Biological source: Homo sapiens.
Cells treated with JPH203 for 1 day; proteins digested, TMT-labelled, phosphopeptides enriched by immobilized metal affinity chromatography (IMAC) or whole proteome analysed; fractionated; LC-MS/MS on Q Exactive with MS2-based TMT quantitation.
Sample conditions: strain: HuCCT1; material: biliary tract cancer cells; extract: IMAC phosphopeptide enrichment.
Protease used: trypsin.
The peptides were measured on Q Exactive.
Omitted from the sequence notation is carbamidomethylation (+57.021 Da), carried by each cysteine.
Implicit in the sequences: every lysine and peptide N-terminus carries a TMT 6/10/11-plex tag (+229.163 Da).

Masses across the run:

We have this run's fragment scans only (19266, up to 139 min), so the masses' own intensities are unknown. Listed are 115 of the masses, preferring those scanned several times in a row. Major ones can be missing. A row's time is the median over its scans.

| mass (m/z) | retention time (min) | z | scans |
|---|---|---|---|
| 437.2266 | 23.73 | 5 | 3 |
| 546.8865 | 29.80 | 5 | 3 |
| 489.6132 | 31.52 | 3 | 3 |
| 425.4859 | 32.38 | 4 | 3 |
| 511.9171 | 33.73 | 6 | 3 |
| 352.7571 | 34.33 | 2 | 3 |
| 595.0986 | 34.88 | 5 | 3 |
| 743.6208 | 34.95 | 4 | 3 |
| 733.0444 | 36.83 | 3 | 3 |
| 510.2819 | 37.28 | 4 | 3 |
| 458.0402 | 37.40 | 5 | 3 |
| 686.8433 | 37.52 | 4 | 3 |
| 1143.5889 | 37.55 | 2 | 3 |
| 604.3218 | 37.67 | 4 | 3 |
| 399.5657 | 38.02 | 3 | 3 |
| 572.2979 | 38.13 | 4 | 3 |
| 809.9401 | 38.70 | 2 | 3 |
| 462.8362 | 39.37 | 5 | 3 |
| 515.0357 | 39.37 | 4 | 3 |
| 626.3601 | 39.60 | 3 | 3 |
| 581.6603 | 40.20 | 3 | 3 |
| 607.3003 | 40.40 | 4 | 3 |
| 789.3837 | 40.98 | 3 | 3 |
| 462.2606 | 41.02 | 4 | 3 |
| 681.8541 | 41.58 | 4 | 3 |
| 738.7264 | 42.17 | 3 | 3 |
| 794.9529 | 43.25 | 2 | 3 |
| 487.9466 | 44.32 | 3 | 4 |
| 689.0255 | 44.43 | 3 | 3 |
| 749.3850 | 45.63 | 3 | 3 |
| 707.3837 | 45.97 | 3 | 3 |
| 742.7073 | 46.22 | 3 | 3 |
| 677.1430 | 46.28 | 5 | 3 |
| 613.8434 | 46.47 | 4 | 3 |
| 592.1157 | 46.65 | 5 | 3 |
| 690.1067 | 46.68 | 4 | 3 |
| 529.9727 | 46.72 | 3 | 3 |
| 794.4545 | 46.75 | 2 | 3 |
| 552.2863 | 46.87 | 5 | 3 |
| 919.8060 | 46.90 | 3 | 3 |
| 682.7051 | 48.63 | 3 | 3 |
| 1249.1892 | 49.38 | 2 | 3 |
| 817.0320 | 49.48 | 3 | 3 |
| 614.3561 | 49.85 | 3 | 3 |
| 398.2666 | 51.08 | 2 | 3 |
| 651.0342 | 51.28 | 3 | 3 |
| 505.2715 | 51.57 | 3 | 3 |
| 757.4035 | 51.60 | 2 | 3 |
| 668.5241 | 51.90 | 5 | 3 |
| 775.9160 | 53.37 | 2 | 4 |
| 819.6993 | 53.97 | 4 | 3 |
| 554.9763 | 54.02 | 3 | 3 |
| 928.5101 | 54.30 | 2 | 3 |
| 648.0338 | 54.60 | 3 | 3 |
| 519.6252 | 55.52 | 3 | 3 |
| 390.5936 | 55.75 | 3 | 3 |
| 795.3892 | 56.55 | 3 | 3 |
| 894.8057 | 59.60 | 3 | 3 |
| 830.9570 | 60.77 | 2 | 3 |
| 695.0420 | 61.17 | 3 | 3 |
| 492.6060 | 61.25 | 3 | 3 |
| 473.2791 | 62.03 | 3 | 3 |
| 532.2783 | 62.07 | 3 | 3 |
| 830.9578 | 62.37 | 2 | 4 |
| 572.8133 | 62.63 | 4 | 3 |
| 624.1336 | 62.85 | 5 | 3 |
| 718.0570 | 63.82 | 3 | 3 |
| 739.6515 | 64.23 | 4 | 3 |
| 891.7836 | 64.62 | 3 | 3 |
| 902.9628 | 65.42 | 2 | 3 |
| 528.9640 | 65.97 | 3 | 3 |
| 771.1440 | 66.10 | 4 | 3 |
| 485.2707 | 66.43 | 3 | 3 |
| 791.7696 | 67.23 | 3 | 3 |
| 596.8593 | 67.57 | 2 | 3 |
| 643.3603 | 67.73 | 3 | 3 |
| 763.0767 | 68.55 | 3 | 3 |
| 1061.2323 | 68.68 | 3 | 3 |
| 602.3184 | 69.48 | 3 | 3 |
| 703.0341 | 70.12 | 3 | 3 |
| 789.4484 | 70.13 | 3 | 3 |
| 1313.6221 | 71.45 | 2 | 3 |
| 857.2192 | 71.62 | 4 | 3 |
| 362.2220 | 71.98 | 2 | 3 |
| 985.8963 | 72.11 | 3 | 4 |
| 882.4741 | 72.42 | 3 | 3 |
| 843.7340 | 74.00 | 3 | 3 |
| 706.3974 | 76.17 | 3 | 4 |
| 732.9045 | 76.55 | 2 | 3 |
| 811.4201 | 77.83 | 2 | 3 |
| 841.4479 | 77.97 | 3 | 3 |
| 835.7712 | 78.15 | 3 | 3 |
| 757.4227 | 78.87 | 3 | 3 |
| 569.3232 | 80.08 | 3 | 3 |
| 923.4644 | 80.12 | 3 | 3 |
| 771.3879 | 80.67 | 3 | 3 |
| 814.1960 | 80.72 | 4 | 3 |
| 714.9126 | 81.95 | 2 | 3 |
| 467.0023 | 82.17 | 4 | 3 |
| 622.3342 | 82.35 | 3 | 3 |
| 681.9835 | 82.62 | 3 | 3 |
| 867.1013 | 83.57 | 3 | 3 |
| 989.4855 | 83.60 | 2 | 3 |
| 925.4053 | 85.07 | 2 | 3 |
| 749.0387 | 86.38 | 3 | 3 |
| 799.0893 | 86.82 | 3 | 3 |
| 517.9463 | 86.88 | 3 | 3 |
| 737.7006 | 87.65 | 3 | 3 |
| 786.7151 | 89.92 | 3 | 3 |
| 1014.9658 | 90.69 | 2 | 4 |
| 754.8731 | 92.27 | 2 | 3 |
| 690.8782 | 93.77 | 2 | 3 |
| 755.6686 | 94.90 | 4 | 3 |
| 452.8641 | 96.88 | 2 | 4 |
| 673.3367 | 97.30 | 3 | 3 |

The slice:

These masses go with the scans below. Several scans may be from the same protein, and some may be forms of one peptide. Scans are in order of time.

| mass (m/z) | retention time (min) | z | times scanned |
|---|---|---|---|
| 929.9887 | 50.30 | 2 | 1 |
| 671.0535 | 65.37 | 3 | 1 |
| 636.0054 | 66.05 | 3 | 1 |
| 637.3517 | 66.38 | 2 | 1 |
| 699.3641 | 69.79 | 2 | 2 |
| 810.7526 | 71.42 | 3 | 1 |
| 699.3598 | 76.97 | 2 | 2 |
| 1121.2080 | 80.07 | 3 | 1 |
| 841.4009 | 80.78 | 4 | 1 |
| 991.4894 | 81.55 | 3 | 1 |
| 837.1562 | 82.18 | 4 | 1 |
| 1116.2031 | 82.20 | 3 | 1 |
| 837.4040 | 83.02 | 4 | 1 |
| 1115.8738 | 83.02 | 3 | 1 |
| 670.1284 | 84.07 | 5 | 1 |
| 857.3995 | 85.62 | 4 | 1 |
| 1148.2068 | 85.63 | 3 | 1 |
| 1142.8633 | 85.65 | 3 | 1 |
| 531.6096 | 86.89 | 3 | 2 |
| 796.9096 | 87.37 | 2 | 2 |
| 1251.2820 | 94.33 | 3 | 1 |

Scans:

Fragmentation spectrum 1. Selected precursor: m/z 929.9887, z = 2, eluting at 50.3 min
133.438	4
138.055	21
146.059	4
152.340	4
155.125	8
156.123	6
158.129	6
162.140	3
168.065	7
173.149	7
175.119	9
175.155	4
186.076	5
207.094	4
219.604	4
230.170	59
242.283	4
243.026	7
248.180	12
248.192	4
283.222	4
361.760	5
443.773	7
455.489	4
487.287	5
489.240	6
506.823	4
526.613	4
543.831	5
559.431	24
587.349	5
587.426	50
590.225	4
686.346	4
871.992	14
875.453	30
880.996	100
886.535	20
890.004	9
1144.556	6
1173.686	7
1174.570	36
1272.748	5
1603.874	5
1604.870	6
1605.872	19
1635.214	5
Candidate: KPSDSLSVAS[Phospho]SSR
Confidence: outside chance, 35%
Also possible: KPSDSLSVASS[Phospho]SR, outside chance, 35%; KPSDSLSVASSS[Phospho]R, outside chance, 30%
Localization is not certain.
Annotation for the leading candidate: {"175.12": "y1", "587.43": "b1", "886.54": "b4", "543.83": "b6^2+", "1173.69": "b7", "587.35": "b7^2+", "1272.75": "b8", "489.24": "y5-98", "875.45": "y9-98", "1174.57": "y12-98", "559.43": "a1", "881.00": "p-98^2+", "230.17": "intact tag"}

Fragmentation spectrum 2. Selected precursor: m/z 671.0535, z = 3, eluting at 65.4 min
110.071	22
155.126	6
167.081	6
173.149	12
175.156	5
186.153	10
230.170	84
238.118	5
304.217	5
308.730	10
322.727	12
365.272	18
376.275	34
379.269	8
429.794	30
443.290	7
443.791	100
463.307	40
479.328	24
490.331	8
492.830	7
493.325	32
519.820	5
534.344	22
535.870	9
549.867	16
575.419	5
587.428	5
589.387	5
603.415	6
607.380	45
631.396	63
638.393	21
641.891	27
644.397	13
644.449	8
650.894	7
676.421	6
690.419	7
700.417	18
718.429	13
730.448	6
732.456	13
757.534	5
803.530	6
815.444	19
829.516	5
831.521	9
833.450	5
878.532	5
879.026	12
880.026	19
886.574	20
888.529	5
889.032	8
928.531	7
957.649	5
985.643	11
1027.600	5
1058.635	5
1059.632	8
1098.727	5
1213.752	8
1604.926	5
Candidate: GKIEVLDS[Phospho]PASK
Confidence: secure, 99%
Annotation: {"376.28": "y1", "463.31": "y2", "534.34": "y3", "631.40": "y4", "644.45": "b2", "322.73": "b2^2+", "757.53": "b3", "379.27": "b3^2+", "886.57": "b4", "443.79": "b4^2+", "985.64": "b5", "493.33": "b5^2+", "1098.73": "b6", "549.87": "b6^2+", "1213.75": "b7", "607.38": "b7^2+", "700.42": "y5-98", "815.44": "y6-98", "928.53": "y7-98", "1027.60": "y8-98", "641.89": "b8-98^2+", "690.42": "b9-98^2+", "957.65": "a5", "638.39": "p-98^3+", "230.17": "intact tag"}

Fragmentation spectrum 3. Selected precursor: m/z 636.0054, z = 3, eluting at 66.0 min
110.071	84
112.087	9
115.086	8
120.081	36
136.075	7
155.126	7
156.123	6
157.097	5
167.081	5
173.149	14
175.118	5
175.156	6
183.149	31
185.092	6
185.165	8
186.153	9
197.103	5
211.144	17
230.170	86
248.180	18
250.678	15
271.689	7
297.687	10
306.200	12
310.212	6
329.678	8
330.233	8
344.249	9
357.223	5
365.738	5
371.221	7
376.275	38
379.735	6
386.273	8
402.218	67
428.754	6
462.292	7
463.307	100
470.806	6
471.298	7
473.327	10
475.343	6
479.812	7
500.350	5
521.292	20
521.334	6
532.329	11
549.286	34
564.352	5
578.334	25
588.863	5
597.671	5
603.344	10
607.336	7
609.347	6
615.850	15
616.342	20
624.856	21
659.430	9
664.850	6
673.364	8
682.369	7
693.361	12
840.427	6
Candidate: RRS[Phospho]FPLFDN[Deamidated]SK
Confidence: probable, 90%
Annotation: {"376.28": "y1", "463.31": "y2", "578.33": "y3", "693.36": "y4", "840.43": "y5", "386.27": "b1", "271.69": "b2^2+", "306.20": "b3-98^2+", "379.74": "b4-98^2+", "615.85": "b8-98^2+", "673.36": "b9-98^2+", "603.34": "p-98^3+", "112.09": "Imm-R-17", "120.08": "Imm-F", "230.17": "intact tag"}

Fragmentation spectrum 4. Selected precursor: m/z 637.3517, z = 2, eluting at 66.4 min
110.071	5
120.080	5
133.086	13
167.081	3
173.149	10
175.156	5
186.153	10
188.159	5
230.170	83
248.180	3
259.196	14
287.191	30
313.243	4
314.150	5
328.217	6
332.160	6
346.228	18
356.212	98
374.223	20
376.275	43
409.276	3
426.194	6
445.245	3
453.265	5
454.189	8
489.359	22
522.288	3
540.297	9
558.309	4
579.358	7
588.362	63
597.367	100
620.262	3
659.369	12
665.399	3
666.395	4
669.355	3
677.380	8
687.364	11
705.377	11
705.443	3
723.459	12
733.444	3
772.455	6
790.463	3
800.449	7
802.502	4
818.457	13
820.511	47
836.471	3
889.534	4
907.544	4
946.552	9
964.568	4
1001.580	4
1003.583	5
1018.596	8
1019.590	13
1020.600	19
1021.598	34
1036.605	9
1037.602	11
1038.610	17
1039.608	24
Candidate: GS[Phospho]PSFLK
Confidence: secure, 99%
Annotation: {"376.28": "y1", "489.36": "y2", "723.46": "y4", "820.51": "y5", "287.19": "b1", "454.19": "b2", "705.44": "y4-18", "802.50": "y5-18", "889.53": "y6-98", "356.21": "b2-98", "453.27": "b3-98", "540.30": "b4-98", "620.26": "b4-18", "687.36": "b5-98", "800.45": "b6-98", "259.20": "a1", "426.19": "a2", "588.36": "p-98^2+", "314.15": "int(PSF-18)", "332.16": "int(PSF)", "445.25": "int(PSFL)", "120.08": "Imm-F", "230.17": "intact tag"}

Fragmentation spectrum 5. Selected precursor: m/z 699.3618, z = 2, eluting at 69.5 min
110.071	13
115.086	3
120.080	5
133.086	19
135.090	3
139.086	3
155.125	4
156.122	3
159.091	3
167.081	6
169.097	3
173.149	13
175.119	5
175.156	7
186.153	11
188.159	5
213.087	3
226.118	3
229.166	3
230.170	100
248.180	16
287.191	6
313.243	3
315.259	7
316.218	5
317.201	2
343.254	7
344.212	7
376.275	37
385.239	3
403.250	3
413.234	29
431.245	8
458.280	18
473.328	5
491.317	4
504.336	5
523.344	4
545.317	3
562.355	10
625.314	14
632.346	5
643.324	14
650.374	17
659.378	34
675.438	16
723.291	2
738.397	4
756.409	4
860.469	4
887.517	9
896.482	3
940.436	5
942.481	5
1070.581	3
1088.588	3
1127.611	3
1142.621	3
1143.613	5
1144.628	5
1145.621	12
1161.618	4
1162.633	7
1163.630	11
Candidate: LDSSY[Phospho]FK
Confidence: probable, 90%
Annotation: {"376.28": "y1", "523.34": "y2", "940.44": "y5", "343.25": "b1", "458.28": "b2", "545.32": "b3", "632.35": "b4", "315.26": "a1", "650.37": "p-98^2+", "120.08": "Imm-F", "230.17": "intact tag"}

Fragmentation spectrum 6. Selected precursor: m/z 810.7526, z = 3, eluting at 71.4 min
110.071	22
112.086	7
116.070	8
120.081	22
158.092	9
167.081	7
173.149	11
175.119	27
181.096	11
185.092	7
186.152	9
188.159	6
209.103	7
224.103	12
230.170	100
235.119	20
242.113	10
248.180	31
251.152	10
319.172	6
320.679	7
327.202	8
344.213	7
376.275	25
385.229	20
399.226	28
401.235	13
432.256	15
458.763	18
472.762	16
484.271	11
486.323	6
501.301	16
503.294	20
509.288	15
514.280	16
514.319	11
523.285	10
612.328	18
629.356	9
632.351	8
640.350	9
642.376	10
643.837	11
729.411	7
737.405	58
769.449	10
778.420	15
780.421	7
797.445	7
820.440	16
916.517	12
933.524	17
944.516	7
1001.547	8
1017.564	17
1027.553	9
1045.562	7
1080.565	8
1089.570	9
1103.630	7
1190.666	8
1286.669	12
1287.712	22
Candidate: RDQPAFTPSGILT[Phospho]PHALGSR
Confidence: secure, 99%
Annotation: {"175.12": "y1", "319.17": "y3", "432.26": "y4", "503.29": "y5", "640.35": "y6", "320.68": "y6^2+", "737.41": "y7", "501.30": "b2", "251.15": "b2^2+", "629.36": "b3", "797.45": "b5", "399.23": "b5^2+", "944.52": "b6", "472.76": "b6^2+", "1045.56": "b7", "523.29": "b7^2+", "1286.67": "b10", "643.84": "b10^2+", "158.09": "y1-17", "820.44": "y8-98", "933.52": "y9-98", "1103.63": "y11-98", "1190.67": "y12-98", "1287.71": "y13-98", "484.27": "b2-17", "612.33": "b3-17", "780.42": "b5-17", "1027.55": "b7-18", "514.28": "b7-18^2+", "769.45": "a5", "916.52": "a6", "1017.56": "a7", "167.08": "int(PS-18)", "185.09": "int(PS)", "209.10": "int(HA)", "224.10": "int(PSG-18)", "235.12": "int(PH)", "242.11": "int(PSG)", "110.07": "Imm-H", "112.09": "Imm-R-17", "120.08": "Imm-F", "230.17": "intact tag"}

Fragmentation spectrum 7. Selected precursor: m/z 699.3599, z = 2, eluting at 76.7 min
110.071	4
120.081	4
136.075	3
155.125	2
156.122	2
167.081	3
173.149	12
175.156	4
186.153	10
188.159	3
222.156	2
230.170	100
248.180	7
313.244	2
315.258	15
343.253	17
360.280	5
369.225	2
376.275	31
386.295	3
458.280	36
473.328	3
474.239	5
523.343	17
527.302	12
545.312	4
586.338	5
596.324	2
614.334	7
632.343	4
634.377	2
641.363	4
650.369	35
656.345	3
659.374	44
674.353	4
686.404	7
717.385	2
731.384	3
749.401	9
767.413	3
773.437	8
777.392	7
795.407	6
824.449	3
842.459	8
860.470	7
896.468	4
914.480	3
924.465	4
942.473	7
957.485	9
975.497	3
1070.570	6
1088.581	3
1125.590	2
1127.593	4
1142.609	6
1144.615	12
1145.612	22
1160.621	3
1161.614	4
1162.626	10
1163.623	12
The same precursor as scan 5, but 7 min later. A modification may sit on another residue here, which would move the fragments between the two sites. Recurring here: scan 5's b1, b2, y1 and y2.
Candidate: LDS[Phospho]SYFK
Confidence: favoured, 80%
Also possible: LDSS[Phospho]YFK, outside chance, 15%
Localization is not certain.
Annotation for the leading candidate: {"376.28": "y1", "523.34": "y2", "686.40": "y3", "773.44": "y4", "343.25": "b1", "458.28": "b2", "842.46": "y5-98", "957.49": "y6-98", "527.30": "b3-98", "614.33": "b4-98", "777.39": "b5-98", "924.47": "b6-98", "315.26": "a1", "650.37": "p-98^2+", "120.08": "Imm-F", "136.08": "Imm-Y", "230.17": "intact tag"}

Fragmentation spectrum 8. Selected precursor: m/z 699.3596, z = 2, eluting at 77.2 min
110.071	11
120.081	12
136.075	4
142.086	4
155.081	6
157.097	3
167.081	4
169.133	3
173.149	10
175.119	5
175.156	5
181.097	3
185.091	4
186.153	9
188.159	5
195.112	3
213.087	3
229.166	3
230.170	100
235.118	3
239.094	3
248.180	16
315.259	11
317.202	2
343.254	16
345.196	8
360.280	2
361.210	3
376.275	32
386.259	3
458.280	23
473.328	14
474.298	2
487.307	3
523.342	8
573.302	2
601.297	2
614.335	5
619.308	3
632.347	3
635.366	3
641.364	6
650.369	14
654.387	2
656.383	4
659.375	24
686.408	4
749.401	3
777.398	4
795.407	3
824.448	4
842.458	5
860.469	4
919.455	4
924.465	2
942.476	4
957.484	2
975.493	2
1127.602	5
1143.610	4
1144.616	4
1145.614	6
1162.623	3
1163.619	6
The same precursor as scan 5, but 8 min later. A modification may sit on another residue here, which would move the fragments between the two sites. The peaks in common include that scan's b1, b2, y1 and y2.
Candidate: LDSS[Phospho]YFK
Confidence: favoured, 70%
Also possible: LDS[Phospho]SYFK, outside chance, 25%
Localization is not certain.
Annotation for the leading candidate: {"376.28": "y1", "523.34": "y2", "686.41": "y3", "343.25": "b1", "458.28": "b2", "842.46": "y5-98", "957.48": "y6-98", "614.34": "b4-98", "777.40": "b5-98", "924.47": "b6-98", "315.26": "a1", "650.37": "p-98^2+", "120.08": "Imm-F", "136.08": "Imm-Y", "230.17": "intact tag"}

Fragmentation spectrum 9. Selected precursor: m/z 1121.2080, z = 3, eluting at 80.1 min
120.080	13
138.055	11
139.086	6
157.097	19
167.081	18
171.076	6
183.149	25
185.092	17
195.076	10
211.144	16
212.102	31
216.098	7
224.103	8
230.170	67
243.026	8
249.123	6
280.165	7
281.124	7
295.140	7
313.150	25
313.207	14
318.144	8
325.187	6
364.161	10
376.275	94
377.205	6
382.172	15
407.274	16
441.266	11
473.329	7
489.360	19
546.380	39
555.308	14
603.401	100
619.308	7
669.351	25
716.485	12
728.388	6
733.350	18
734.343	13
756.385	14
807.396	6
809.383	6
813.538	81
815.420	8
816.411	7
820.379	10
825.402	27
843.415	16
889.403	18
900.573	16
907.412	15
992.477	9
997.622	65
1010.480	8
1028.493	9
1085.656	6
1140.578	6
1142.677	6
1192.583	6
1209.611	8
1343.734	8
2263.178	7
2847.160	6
Candidate: M[Oxidation]QNNSSPSIS[Phospho]PNTSFTSDGSPSPLGGIK
Confidence: uncertain, 60%
Also possible: M[Oxidation]QNNSSPS[Phospho]ISPNTSFTSDGSPSPLGGIK, outside chance, 20%; M[Oxidation]QNNSSPSISPNTS[Phospho]FTSDGSPSPLGGIK, outside chance, 5%; none of these, outside chance, 15%
Localization is not certain.
Annotation for the leading candidate: {"376.28": "y1", "489.36": "y2", "546.38": "y3", "603.40": "y4", "716.49": "y5", "813.54": "y6", "407.27": "y6^2+", "900.57": "y7", "997.62": "y8", "1343.73": "y12", "377.21": "b1", "619.31": "b3", "733.35": "b4", "820.38": "b5", "907.41": "b6", "441.27": "b2-64", "555.31": "b3-64", "669.35": "b4-64", "756.39": "b5-64", "843.42": "b6-64", "889.40": "b6-18", "1140.58": "b9-64", "157.10": "int(SP-28)", "167.08": "int(SP-18)", "183.15": "int(PL-28)", "185.09": "int(SP)", "211.14": "int(PL)", "212.10": "int(PN)", "216.10": "int(NT)", "249.12": "int(FT)", "295.14": "int(PNT-18)", "313.15": "int(PNT)", "325.19": "int(PLGG)", "120.08": "Imm-F", "230.17": "intact tag"}

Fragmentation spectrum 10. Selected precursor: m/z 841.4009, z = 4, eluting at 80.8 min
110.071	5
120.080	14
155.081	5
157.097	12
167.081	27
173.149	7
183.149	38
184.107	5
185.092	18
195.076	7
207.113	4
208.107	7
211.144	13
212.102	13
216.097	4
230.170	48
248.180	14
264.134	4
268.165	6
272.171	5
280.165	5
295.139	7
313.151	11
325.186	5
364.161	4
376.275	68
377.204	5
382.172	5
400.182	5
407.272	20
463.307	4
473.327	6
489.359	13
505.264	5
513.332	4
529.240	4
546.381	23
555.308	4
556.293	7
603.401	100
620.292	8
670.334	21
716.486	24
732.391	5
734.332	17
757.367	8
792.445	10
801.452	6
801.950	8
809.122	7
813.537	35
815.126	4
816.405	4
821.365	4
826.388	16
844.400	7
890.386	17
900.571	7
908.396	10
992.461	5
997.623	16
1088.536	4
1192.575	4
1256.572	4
Candidate: M[Oxidation]QN[Deamidated]NSSPSISPNTSFT[Phospho]SDGSPSPLGGIK
Confidence: favoured, 80%
Also possible: M[Oxidation]QNN[Deamidated]SSPSISPNTSFT[Phospho]SDGSPSPLGGIK, outside chance, 10%; none of these, outside chance, 10%
Annotation for the leading candidate: {"376.28": "y1", "489.36": "y2", "546.38": "y3", "603.40": "y4", "716.49": "y5", "813.54": "y6", "407.27": "y6^2+", "900.57": "y7", "997.62": "y8", "377.20": "b1", "505.26": "b2", "620.29": "b3", "734.33": "b4", "821.37": "b5", "908.40": "b6", "556.29": "b3-64", "670.33": "b4-64", "757.37": "b5-64", "844.40": "b6-64", "890.39": "b6-18", "157.10": "int(SP-28)", "167.08": "int(SP-18)", "183.15": "int(PL-28)", "184.11": "int(PN-28)", "185.09": "int(SP)", "211.14": "int(PL)", "212.10": "int(PN)", "216.10": "int(NT)", "268.17": "int(PLG)", "295.14": "int(PNT-18)", "313.15": "int(PNT)", "325.19": "int(PLGG)", "400.18": "int(SPNT)", "120.08": "Imm-F", "230.17": "intact tag"}

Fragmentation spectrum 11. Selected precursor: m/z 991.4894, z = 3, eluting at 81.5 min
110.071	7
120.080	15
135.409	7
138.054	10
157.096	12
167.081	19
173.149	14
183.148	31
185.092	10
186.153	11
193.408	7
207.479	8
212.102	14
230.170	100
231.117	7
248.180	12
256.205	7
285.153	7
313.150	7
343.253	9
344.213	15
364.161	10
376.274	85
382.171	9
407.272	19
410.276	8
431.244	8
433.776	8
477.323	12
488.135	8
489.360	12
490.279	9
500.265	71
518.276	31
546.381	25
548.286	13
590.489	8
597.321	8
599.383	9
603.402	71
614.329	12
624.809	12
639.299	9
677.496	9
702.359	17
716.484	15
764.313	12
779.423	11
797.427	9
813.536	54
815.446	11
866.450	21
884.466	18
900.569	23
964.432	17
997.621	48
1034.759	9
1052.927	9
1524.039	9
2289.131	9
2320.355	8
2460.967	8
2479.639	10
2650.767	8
Candidate: NSSPSIS[Phospho]PNTSFTSDGSPSPLGGIK
Confidence: secure, 99%
Annotation: {"376.27": "y1", "489.36": "y2", "546.38": "y3", "603.40": "y4", "716.48": "y5", "813.54": "y6", "407.27": "y6^2+", "900.57": "y7", "997.62": "y8", "344.21": "b1", "431.24": "b2", "518.28": "b3", "702.36": "b5", "815.45": "b6", "500.27": "b3-18", "597.32": "b4-18", "797.43": "b6-18", "884.47": "b7-98", "964.43": "b7-18", "490.28": "a3", "157.10": "int(SP-28)", "167.08": "int(SP-18)", "185.09": "int(SP)", "212.10": "int(PN)", "313.15": "int(PNT)", "120.08": "Imm-F", "230.17": "intact tag"}

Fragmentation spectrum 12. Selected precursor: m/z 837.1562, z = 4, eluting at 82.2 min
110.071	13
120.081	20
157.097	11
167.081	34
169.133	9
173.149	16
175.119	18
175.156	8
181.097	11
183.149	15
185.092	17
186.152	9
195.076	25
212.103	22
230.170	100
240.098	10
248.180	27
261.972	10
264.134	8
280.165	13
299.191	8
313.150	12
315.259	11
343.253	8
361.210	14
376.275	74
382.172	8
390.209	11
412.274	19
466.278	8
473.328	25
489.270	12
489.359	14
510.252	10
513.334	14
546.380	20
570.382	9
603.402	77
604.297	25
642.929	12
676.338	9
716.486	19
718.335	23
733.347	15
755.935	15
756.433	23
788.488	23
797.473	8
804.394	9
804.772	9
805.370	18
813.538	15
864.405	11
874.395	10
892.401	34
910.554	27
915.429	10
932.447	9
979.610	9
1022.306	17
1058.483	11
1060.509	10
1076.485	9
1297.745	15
Candidate: MQNNSSPSISPNTSFTSDGSPS[Phospho]PLGGIK
Confidence: outside chance, 30%
Also possible: MQNNSS[Phospho]PSISPNTSFTSDGSPSPLGGIK, outside chance, 20%; MQNNSSPSIS[Phospho]PNTSFTSDGSPSPLGGIK, outside chance, 15%; MQNNSSPSISPNTSFTSDGS[Phospho]PSPLGGIK, outside chance, 10%; none of these, outside chance, 25%
Localization is not certain.
Annotation for the leading candidate: {"376.28": "y1", "489.36": "y2", "546.38": "y3", "603.40": "y4", "716.49": "y5", "813.54": "y6", "361.21": "b1", "489.27": "b2", "979.61": "y8-98", "874.40": "b6-17", "1058.48": "b8-17", "313.15": "int(PNT)", "120.08": "Imm-F", "230.17": "intact tag"}

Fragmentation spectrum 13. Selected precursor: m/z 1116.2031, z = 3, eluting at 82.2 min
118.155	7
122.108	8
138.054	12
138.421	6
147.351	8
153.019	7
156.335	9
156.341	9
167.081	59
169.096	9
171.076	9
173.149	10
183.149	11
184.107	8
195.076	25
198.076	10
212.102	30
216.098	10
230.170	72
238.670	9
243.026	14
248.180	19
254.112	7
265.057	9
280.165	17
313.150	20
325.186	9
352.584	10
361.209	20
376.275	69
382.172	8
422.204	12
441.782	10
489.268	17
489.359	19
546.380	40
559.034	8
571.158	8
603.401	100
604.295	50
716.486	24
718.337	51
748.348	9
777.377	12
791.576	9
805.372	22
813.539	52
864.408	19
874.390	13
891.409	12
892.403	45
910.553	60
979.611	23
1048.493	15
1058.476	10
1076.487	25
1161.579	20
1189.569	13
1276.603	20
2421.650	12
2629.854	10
Against scan 11, the neutral mass is about 374.14 Da heavier. The peaks in common include scan 11's y1, y2, y3, y4, y5 and y6. Shifted by that mass: that scan's b1 to 718.34 (b4 here), b2 to 805.37 (b5 here), b3 to 892.40 (b6 here).
Candidate: MQN[Deamidated]NSSPS[Phospho]ISPNTSFTSDGSPSPLGGIK
Confidence: probable, 85%
Also possible: none of these, outside chance, 15%
Annotation: {"376.28": "y1", "489.36": "y2", "546.38": "y3", "603.40": "y4", "716.49": "y5", "813.54": "y6", "361.21": "b1", "489.27": "b2", "604.30": "b3", "718.34": "b4", "805.37": "b5", "892.40": "b6", "441.78": "y7-18^2+", "979.61": "y8-18", "874.39": "b6-18", "1058.48": "b8-98", "777.38": "a5", "864.41": "a6", "184.11": "int(PN-28)", "212.10": "int(PN)", "216.10": "int(NT)", "265.06": "int(PS[Phospho])", "313.15": "int(PNT)", "325.19": "int(PLGG)", "230.17": "intact tag"}

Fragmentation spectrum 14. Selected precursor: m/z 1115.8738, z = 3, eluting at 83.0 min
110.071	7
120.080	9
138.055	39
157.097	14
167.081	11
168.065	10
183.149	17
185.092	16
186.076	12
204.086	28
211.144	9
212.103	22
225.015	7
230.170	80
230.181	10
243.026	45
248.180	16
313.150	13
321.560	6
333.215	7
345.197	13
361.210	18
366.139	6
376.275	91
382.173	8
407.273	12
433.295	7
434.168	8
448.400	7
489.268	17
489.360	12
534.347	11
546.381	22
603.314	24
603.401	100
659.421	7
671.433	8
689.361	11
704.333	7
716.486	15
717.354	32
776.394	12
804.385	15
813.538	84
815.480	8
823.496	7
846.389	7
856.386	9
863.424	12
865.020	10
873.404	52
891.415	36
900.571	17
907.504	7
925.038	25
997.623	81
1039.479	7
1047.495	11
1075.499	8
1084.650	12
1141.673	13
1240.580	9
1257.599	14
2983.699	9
Against scan 13, this peptide measures about 0.99 Da lighter. Shared peaks include that scan's b1, b2, y1, y2, y3, y4, y5 and y6. Moved by the same mass: that scan's b3 to 603.31, b4 to 717.35, b5 to 804.39, b6 to 891.42.
Candidate: MQNNSSPSIS[Phospho]PNTSFTSDGSPSPLGGIK
Confidence: favoured, 80%
Also possible: none of these, outside chance, 20%
Annotation: {"376.28": "y1", "489.36": "y2", "546.38": "y3", "603.40": "y4", "716.49": "y5", "813.54": "y6", "407.27": "y6^2+", "900.57": "y7", "997.62": "y8", "1084.65": "y9", "1141.67": "y10", "361.21": "b1", "489.27": "b2", "603.31": "b3", "717.35": "b4", "804.39": "b5", "891.42": "b6", "1075.50": "b8", "873.40": "b6-18", "1257.60": "b10-98", "333.22": "a1", "689.36": "a4", "776.39": "a5", "863.42": "a6", "157.10": "int(SP-28)", "167.08": "int(SP-18)", "183.15": "int(PL-28)", "185.09": "int(SP)", "211.14": "int(PL)", "212.10": "int(PN)", "313.15": "int(PNT)", "120.08": "Imm-F", "230.17": "intact tag"}

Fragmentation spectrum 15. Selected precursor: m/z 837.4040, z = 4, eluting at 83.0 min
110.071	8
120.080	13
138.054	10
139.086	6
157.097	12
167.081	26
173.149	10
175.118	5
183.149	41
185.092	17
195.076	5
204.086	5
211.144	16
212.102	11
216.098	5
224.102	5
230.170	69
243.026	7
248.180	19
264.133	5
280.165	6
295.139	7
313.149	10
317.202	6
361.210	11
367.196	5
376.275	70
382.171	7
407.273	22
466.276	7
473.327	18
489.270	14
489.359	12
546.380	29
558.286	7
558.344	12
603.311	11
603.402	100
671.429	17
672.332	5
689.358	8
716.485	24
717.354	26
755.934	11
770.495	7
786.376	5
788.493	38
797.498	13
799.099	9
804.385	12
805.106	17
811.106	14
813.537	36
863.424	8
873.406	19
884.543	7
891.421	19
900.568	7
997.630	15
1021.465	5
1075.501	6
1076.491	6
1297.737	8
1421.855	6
Candidate: MQNNSSPSIS[Phospho]PNTSFTSDGSPSPLGGIK picked at isotope +1
Confidence: uncertain, 50%
Also possible: MQNNSSPSISPNTSFTSDGS[Phospho]PSPLGGIK picked at isotope +1, outside chance, 15%; MQNNSSPSIS[Phospho]PN[Deamidated]TSFTSDGSPSPLGGIK, outside chance, 15%; MQNNSSPSISPNTS[Phospho]FTSDGSPSPLGGIK picked at isotope +1, outside chance, 5%; none of these, outside chance, 15%
Annotation for the leading candidate: {"376.28": "y1", "489.36": "y2", "546.38": "y3", "603.40": "y4", "716.49": "y5", "813.54": "y6", "407.27": "y6^2+", "900.57": "y7", "997.63": "y8", "361.21": "b1", "489.27": "b2", "603.31": "b3", "717.35": "b4", "804.39": "b5", "891.42": "b6", "1075.50": "b8", "786.38": "b5-18", "873.41": "b6-18", "689.36": "a4", "863.42": "a6", "157.10": "int(SP-28)", "167.08": "int(SP-18)", "183.15": "int(PL-28)", "185.09": "int(SP)", "211.14": "int(PL)", "212.10": "int(PN)", "216.10": "int(NT)", "295.14": "int(PNT-18)", "313.15": "int(PNT)", "120.08": "Imm-F", "230.17": "intact tag"}

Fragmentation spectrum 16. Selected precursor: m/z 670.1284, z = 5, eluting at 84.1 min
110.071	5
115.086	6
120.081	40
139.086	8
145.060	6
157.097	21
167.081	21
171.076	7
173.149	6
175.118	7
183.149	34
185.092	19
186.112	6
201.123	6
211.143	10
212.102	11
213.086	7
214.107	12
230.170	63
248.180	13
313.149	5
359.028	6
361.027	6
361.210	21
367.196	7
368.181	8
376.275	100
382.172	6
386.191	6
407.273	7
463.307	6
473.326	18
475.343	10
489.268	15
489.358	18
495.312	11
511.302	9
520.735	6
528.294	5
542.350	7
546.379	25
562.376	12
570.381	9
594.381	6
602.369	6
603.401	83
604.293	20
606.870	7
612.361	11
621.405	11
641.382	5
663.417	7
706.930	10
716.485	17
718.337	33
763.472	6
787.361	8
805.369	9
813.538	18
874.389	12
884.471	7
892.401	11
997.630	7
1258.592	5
The same neutral mass as scan 13, at another charge, but 2 min later. A modification may sit on another residue here, which would move the fragments between the two sites. Shared peaks include scan 13's b3, b4, y1, y2, y3, y4, y5 and y6.
Candidate: MQN[Deamidated]NS[Phospho]SPSISPNTSFTSDGSPSPLGGIK
Confidence: probable, 85%
Also possible: none of these, outside chance, 15%
Annotation: {"376.28": "y1", "489.36": "y2", "546.38": "y3", "603.40": "y4", "716.49": "y5", "813.54": "y6", "407.27": "y6^2+", "997.63": "y8", "361.21": "b1", "489.27": "b2", "604.29": "b3", "718.34": "b4", "787.36": "b5-98", "874.39": "b6-98", "1258.59": "b10-98", "145.06": "int(GS)", "157.10": "int(SP-28)", "167.08": "int(SP-18)", "183.15": "int(PL-28)", "185.09": "int(SP)", "201.12": "int(SI)", "211.14": "int(PL)", "212.10": "int(PN)", "313.15": "int(PNT)", "120.08": "Imm-F", "230.17": "intact tag"}

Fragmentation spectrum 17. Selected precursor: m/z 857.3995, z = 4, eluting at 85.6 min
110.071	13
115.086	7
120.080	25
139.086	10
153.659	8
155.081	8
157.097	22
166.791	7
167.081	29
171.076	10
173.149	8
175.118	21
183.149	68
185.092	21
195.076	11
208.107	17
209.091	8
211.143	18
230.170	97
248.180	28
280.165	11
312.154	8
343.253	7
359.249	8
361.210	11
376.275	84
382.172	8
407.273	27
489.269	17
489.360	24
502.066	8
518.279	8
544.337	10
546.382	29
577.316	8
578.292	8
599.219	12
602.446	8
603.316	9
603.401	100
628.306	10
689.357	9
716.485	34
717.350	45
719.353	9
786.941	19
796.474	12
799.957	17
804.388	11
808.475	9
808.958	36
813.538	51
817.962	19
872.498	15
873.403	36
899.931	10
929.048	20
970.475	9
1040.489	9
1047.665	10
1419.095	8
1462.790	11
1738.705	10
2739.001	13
Candidate: MQNNSS[Phospho]PSIS[Phospho]PNTSFTSDGSPSPLGGIK picked at isotope +1
Confidence: outside chance, 30%
Also possible: MQNNSS[Phospho]PSISPNTSFTSDGS[Phospho]PSPLGGIK picked at isotope +1, outside chance, 15%; MQNNSS[Phospho]PS[Phospho]ISPNTSFTSDGSPSPLGGIK picked at isotope +1, outside chance, 10%; MQNNSS[Phospho]PSISPNTSFTSDGSPS[Phospho]PLGGIK picked at isotope +1, outside chance, 5%; none of these, uncertain, 40%
Localization is not certain.
Annotation for the leading candidate: {"376.28": "y1", "489.36": "y2", "546.38": "y3", "603.40": "y4", "716.49": "y5", "813.54": "y6", "407.27": "y6^2+", "361.21": "b1", "489.27": "b2", "603.32": "b3", "717.35": "b4", "804.39": "b5", "359.25": "y1-17", "873.40": "b6-98", "689.36": "a4", "157.10": "int(PS-28)", "167.08": "int(PS-18)", "183.15": "int(PL-28)", "185.09": "int(PS)", "211.14": "int(PL)", "120.08": "Imm-F", "230.17": "intact tag"}

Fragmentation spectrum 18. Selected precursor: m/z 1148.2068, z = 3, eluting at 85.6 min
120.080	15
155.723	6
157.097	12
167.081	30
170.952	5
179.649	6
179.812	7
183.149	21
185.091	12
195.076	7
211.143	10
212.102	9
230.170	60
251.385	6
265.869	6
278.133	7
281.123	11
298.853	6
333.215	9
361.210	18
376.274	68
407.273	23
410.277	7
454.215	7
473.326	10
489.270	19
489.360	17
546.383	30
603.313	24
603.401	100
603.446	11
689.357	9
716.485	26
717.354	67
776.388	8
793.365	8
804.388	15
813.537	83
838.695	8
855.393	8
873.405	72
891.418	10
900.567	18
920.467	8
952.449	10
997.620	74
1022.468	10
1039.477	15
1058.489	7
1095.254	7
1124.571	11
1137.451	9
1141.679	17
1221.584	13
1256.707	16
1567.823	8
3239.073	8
Candidate: MQNNSSPS[Phospho]IS[Phospho]P[Oxidation]NTSFTSDGSPSPLGGIK picked at isotope +1
Confidence: uncertain, 55%
Also possible: MQNNSSP[Oxidation]S[Phospho]IS[Phospho]PNTSFTSDGSPSPLGGIK picked at isotope +1, uncertain, 40%
Localization is not certain.
Annotation for the leading candidate: {"376.27": "y1", "489.36": "y2", "546.38": "y3", "603.40": "y4", "716.49": "y5", "813.54": "y6", "407.27": "y6^2+", "900.57": "y7", "997.62": "y8", "1141.68": "y10", "1256.71": "y11", "361.21": "b1", "489.27": "b2", "603.31": "b3", "717.35": "b4", "804.39": "b5", "891.42": "b6", "873.41": "b6-18", "1137.45": "b8-18", "333.22": "a1", "689.36": "a4", "776.39": "a5", "157.10": "int(SP-28)", "167.08": "int(SP-18)", "183.15": "int(PL-28)", "185.09": "int(SP)", "211.14": "int(PL)", "120.08": "Imm-F", "230.17": "intact tag"}

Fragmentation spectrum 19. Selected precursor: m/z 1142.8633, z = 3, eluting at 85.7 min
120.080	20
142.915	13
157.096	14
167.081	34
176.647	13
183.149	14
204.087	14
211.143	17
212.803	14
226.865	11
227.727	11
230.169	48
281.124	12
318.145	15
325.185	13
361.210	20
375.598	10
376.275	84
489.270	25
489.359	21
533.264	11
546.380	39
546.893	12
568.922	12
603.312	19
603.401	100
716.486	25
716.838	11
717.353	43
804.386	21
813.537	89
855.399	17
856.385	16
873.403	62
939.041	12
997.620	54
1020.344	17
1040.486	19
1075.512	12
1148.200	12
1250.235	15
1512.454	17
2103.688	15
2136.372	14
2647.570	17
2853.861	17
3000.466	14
Candidate: MQNNSSPSIS[Phospho]PNTSFTSDGS[Phospho]PSPLGGIK picked at isotope +1
Confidence: outside chance, 25%
Also possible: MQNNSS[Phospho]PSIS[Phospho]PNTSFTSDGSPSPLGGIK picked at isotope +1, outside chance, 10%; MQNNSS[Phospho]PSISPNTSFTSDGS[Phospho]PSPLGGIK picked at isotope +1, outside chance, 10%; MQNNSSPSIS[Phospho]PNTSFTS[Phospho]DGSPSPLGGIK picked at isotope +1, outside chance, 5%; none of these, uncertain, 50%
Localization is not certain.
Annotation for the leading candidate: {"376.28": "y1", "489.36": "y2", "546.38": "y3", "603.40": "y4", "716.49": "y5", "813.54": "y6", "997.62": "y8", "361.21": "b1", "489.27": "b2", "603.31": "b3", "717.35": "b4", "804.39": "b5", "1075.51": "b8", "873.40": "b6-18", "183.15": "int(PL-28)", "211.14": "int(PL)", "325.19": "int(PLGG)", "120.08": "Imm-F", "230.17": "intact tag"}

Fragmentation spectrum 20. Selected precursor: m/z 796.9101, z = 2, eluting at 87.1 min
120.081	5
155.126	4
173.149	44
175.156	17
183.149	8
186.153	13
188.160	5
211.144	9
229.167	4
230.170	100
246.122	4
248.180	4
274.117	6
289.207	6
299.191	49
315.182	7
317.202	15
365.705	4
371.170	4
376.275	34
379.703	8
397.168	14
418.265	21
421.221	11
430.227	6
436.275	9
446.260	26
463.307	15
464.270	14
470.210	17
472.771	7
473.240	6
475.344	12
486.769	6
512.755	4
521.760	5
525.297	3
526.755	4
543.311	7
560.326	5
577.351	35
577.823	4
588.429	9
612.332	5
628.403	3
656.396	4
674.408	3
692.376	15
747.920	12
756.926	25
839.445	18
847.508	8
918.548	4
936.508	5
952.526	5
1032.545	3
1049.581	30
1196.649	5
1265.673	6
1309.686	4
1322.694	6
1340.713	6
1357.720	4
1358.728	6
Candidate: S[Phospho]FPLFDNSK
Confidence: secure, 99%
Annotation: {"376.28": "y1", "463.31": "y2", "577.35": "y3", "692.38": "y4", "839.45": "y5", "952.53": "y6", "1049.58": "y7", "525.30": "y7^2+", "1196.65": "y8", "397.17": "b1", "560.33": "y3-17", "446.26": "b2-98", "543.31": "b3-98", "656.40": "b4-98", "747.92": "p-98^2+", "473.24": "int(PLFD)", "120.08": "Imm-F", "230.17": "intact tag"}

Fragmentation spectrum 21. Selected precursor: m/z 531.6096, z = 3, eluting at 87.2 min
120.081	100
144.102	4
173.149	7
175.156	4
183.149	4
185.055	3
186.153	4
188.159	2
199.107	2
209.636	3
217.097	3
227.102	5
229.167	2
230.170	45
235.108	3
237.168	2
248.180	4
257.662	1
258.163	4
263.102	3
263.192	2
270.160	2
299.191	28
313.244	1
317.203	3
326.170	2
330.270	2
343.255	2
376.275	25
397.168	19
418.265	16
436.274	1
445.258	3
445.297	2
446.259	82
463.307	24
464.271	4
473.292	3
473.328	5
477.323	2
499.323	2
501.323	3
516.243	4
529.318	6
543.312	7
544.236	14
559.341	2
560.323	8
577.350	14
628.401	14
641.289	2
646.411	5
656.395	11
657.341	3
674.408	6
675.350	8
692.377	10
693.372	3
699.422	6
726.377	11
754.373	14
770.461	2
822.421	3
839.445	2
The same neutral mass as scan 20, in a different charge state and at about the same time. The peaks in common include scan 20's b1, y1, y2, y3, y4 and y5.
Candidate: S[Phospho]FPLFDNSK
Confidence: secure, 99%
Annotation: {"376.28": "y1", "463.31": "y2", "577.35": "y3", "692.38": "y4", "839.45": "y5", "397.17": "b1", "544.24": "b2", "641.29": "b3", "754.37": "b4", "445.30": "y2-18", "559.34": "y3-18", "560.32": "y3-17", "675.35": "y4-17", "822.42": "y5-17", "446.26": "b2-98", "543.31": "b3-98", "656.40": "b4-98", "516.24": "a2", "726.38": "a4", "235.11": "int(FD-28)", "263.10": "int(FD)", "120.08": "Imm-F", "230.17": "intact tag"}

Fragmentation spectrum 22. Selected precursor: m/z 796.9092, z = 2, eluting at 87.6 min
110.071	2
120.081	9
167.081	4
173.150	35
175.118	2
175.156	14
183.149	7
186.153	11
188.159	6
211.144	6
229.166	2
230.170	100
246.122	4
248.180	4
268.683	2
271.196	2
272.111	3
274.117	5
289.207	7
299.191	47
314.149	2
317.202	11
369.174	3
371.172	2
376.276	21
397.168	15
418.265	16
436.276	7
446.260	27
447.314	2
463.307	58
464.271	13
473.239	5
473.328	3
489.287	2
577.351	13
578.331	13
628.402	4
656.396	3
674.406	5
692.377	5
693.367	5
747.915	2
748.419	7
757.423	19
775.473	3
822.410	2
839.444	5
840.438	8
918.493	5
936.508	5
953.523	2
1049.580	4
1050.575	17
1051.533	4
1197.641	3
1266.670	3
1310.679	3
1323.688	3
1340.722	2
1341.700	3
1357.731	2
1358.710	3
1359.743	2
Same precursor as scan 20. The peaks in common include scan 20's b1, y1, y2, y3, y4, y5 and y7.
Candidate: S[Phospho]FPLFDNSK
Confidence: secure, 99%
Annotation: {"376.28": "y1", "463.31": "y2", "577.35": "y3", "692.38": "y4", "839.44": "y5", "1049.58": "y7", "397.17": "b1", "446.26": "b2-98", "656.40": "b4-98", "918.49": "b6-98", "369.17": "a1", "747.92": "p-98^2+", "473.24": "int(PLFD)", "120.08": "Imm-F", "230.17": "intact tag"}

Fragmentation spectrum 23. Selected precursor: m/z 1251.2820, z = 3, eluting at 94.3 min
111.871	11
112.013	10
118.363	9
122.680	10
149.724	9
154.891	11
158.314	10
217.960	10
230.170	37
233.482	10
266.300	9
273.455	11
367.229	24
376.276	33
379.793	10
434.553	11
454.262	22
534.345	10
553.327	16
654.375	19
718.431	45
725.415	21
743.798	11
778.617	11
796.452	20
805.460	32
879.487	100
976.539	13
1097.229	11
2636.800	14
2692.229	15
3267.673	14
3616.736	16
Candidate: HSVTAAT[Phospho]PPPS[Phospho]PTSGESGDLLSNLLQSPSSAK
Confidence: outside chance, 25%
Also possible: HSVTAAT[Phospho]PPPSPTSGESGDLLS[Phospho]NLLQSPSSAK, outside chance, 10%; HSVTAAT[Phospho]PPPSPTSGES[Phospho]GDLLSNLLQSPSSAK, outside chance, 10%; HSVTAAT[Phospho]PPPSPTS[Phospho]GESGDLLSNLLQSPSSAK, outside chance, 10%; none of these, uncertain, 45%
Localization is not certain.
Annotation for the leading candidate: {"376.28": "y1", "534.35": "y3", "718.43": "y5", "805.46": "y6", "367.23": "b1", "454.26": "b2", "553.33": "b3", "654.38": "b4", "725.42": "b5", "796.45": "b6", "879.49": "b7-98", "976.54": "b8-98", "230.17": "intact tag"}

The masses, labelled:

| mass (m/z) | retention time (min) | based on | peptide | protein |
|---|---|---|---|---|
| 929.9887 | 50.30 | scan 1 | KPSDSLSVAS[Phospho]SSR (site uncertain) | FAM83B |
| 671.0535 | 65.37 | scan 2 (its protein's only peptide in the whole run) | GKIEVLDS[Phospho]PASK | NOPCHAP1 (rests on one peptide) |
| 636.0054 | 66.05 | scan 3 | RRS[Phospho]FPLFDN[Deamidated]SK | FAM83B |
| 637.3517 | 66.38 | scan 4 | GS[Phospho]PSFLK | FAM83B |
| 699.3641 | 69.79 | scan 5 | LDSSY[Phospho]FK | FAM83B |
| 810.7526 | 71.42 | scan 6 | RDQPAFTPSGILT[Phospho]PHALGSR | XRN2 |
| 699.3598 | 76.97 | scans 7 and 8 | LDS[Phospho]SYFK (site uncertain) | FAM83B |
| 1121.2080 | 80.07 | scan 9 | M[Oxidation]QNNSSPSIS[Phospho]PNTSFTSDGSPSPLGGIK (site uncertain) | XRN2 |
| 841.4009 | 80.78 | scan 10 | M[Oxidation]QN[Deamidated]NSSPSISPNTSFT[Phospho]SDGSPSPLGGIK (uncertain) | XRN2 |
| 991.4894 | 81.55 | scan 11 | NSSPSIS[Phospho]PNTSFTSDGSPSPLGGIK | XRN2 |
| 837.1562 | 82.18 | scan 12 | MQNNSSPSISPNTSFTSDGSPS[Phospho]PLGGIK (only a guess) | XRN2, if the peptide is right |
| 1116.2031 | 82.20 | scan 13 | MQN[Deamidated]NSSPS[Phospho]ISPNTSFTSDGSPSPLGGIK | XRN2 |
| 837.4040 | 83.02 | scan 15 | MQNNSSPSIS[Phospho]PNTSFTSDGSPSPLGGIK picked at isotope +1 (modification uncertain) | XRN2 |
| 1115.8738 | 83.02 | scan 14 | MQNNSSPSIS[Phospho]PNTSFTSDGSPSPLGGIK (uncertain) | XRN2, if the peptide is right |
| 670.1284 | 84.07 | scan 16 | MQN[Deamidated]NS[Phospho]SPSISPNTSFTSDGSPSPLGGIK | XRN2 |
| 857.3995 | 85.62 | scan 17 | MQNNSS[Phospho]PSIS[Phospho]PNTSFTSDGSPSPLGGIK picked at isotope +1 (only a guess) | XRN2, if the peptide is right |
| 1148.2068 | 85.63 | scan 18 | MQNNSSPS[Phospho]IS[Phospho]P[Oxidation]NTSFTSDGSPSPLGGIK picked at isotope +1 (site uncertain) | XRN2 |
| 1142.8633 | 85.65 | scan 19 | MQNNSSPSIS[Phospho]PNTSFTSDGS[Phospho]PSPLGGIK picked at isotope +1 (only a guess) | XRN2, if the peptide is right |
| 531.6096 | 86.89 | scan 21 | S[Phospho]FPLFDNSK | FAM83B |
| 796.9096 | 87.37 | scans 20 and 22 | S[Phospho]FPLFDNSK | FAM83B |
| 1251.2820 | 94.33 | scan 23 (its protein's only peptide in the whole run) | HSVTAAT[Phospho]PPPS[Phospho]PTSGESGDLLSNLLQSPSSAK (only a guess) | XPO6, if the peptide is right (rests on one peptide) |

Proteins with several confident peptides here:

- Scans 1, 3, 4, 5, 7, 8, 20, 21 and 22: 5 peptides of Protein FAM83B (FAM83B, Q5T0W9). These scans cover residues 332-338, 418-430, 662-672 and 763-769 of its 1011 residues.
- Scans 6, 9, 10, 11, 13, 15, 16 and 18: 3 peptides of 5'-3' exoribonuclease 2 (XRN2, Q9H0D6). These scans cover residues 427-446 and 466-493 of its 950 residues. Scans 12, 14, 17 and 19 may belong here too.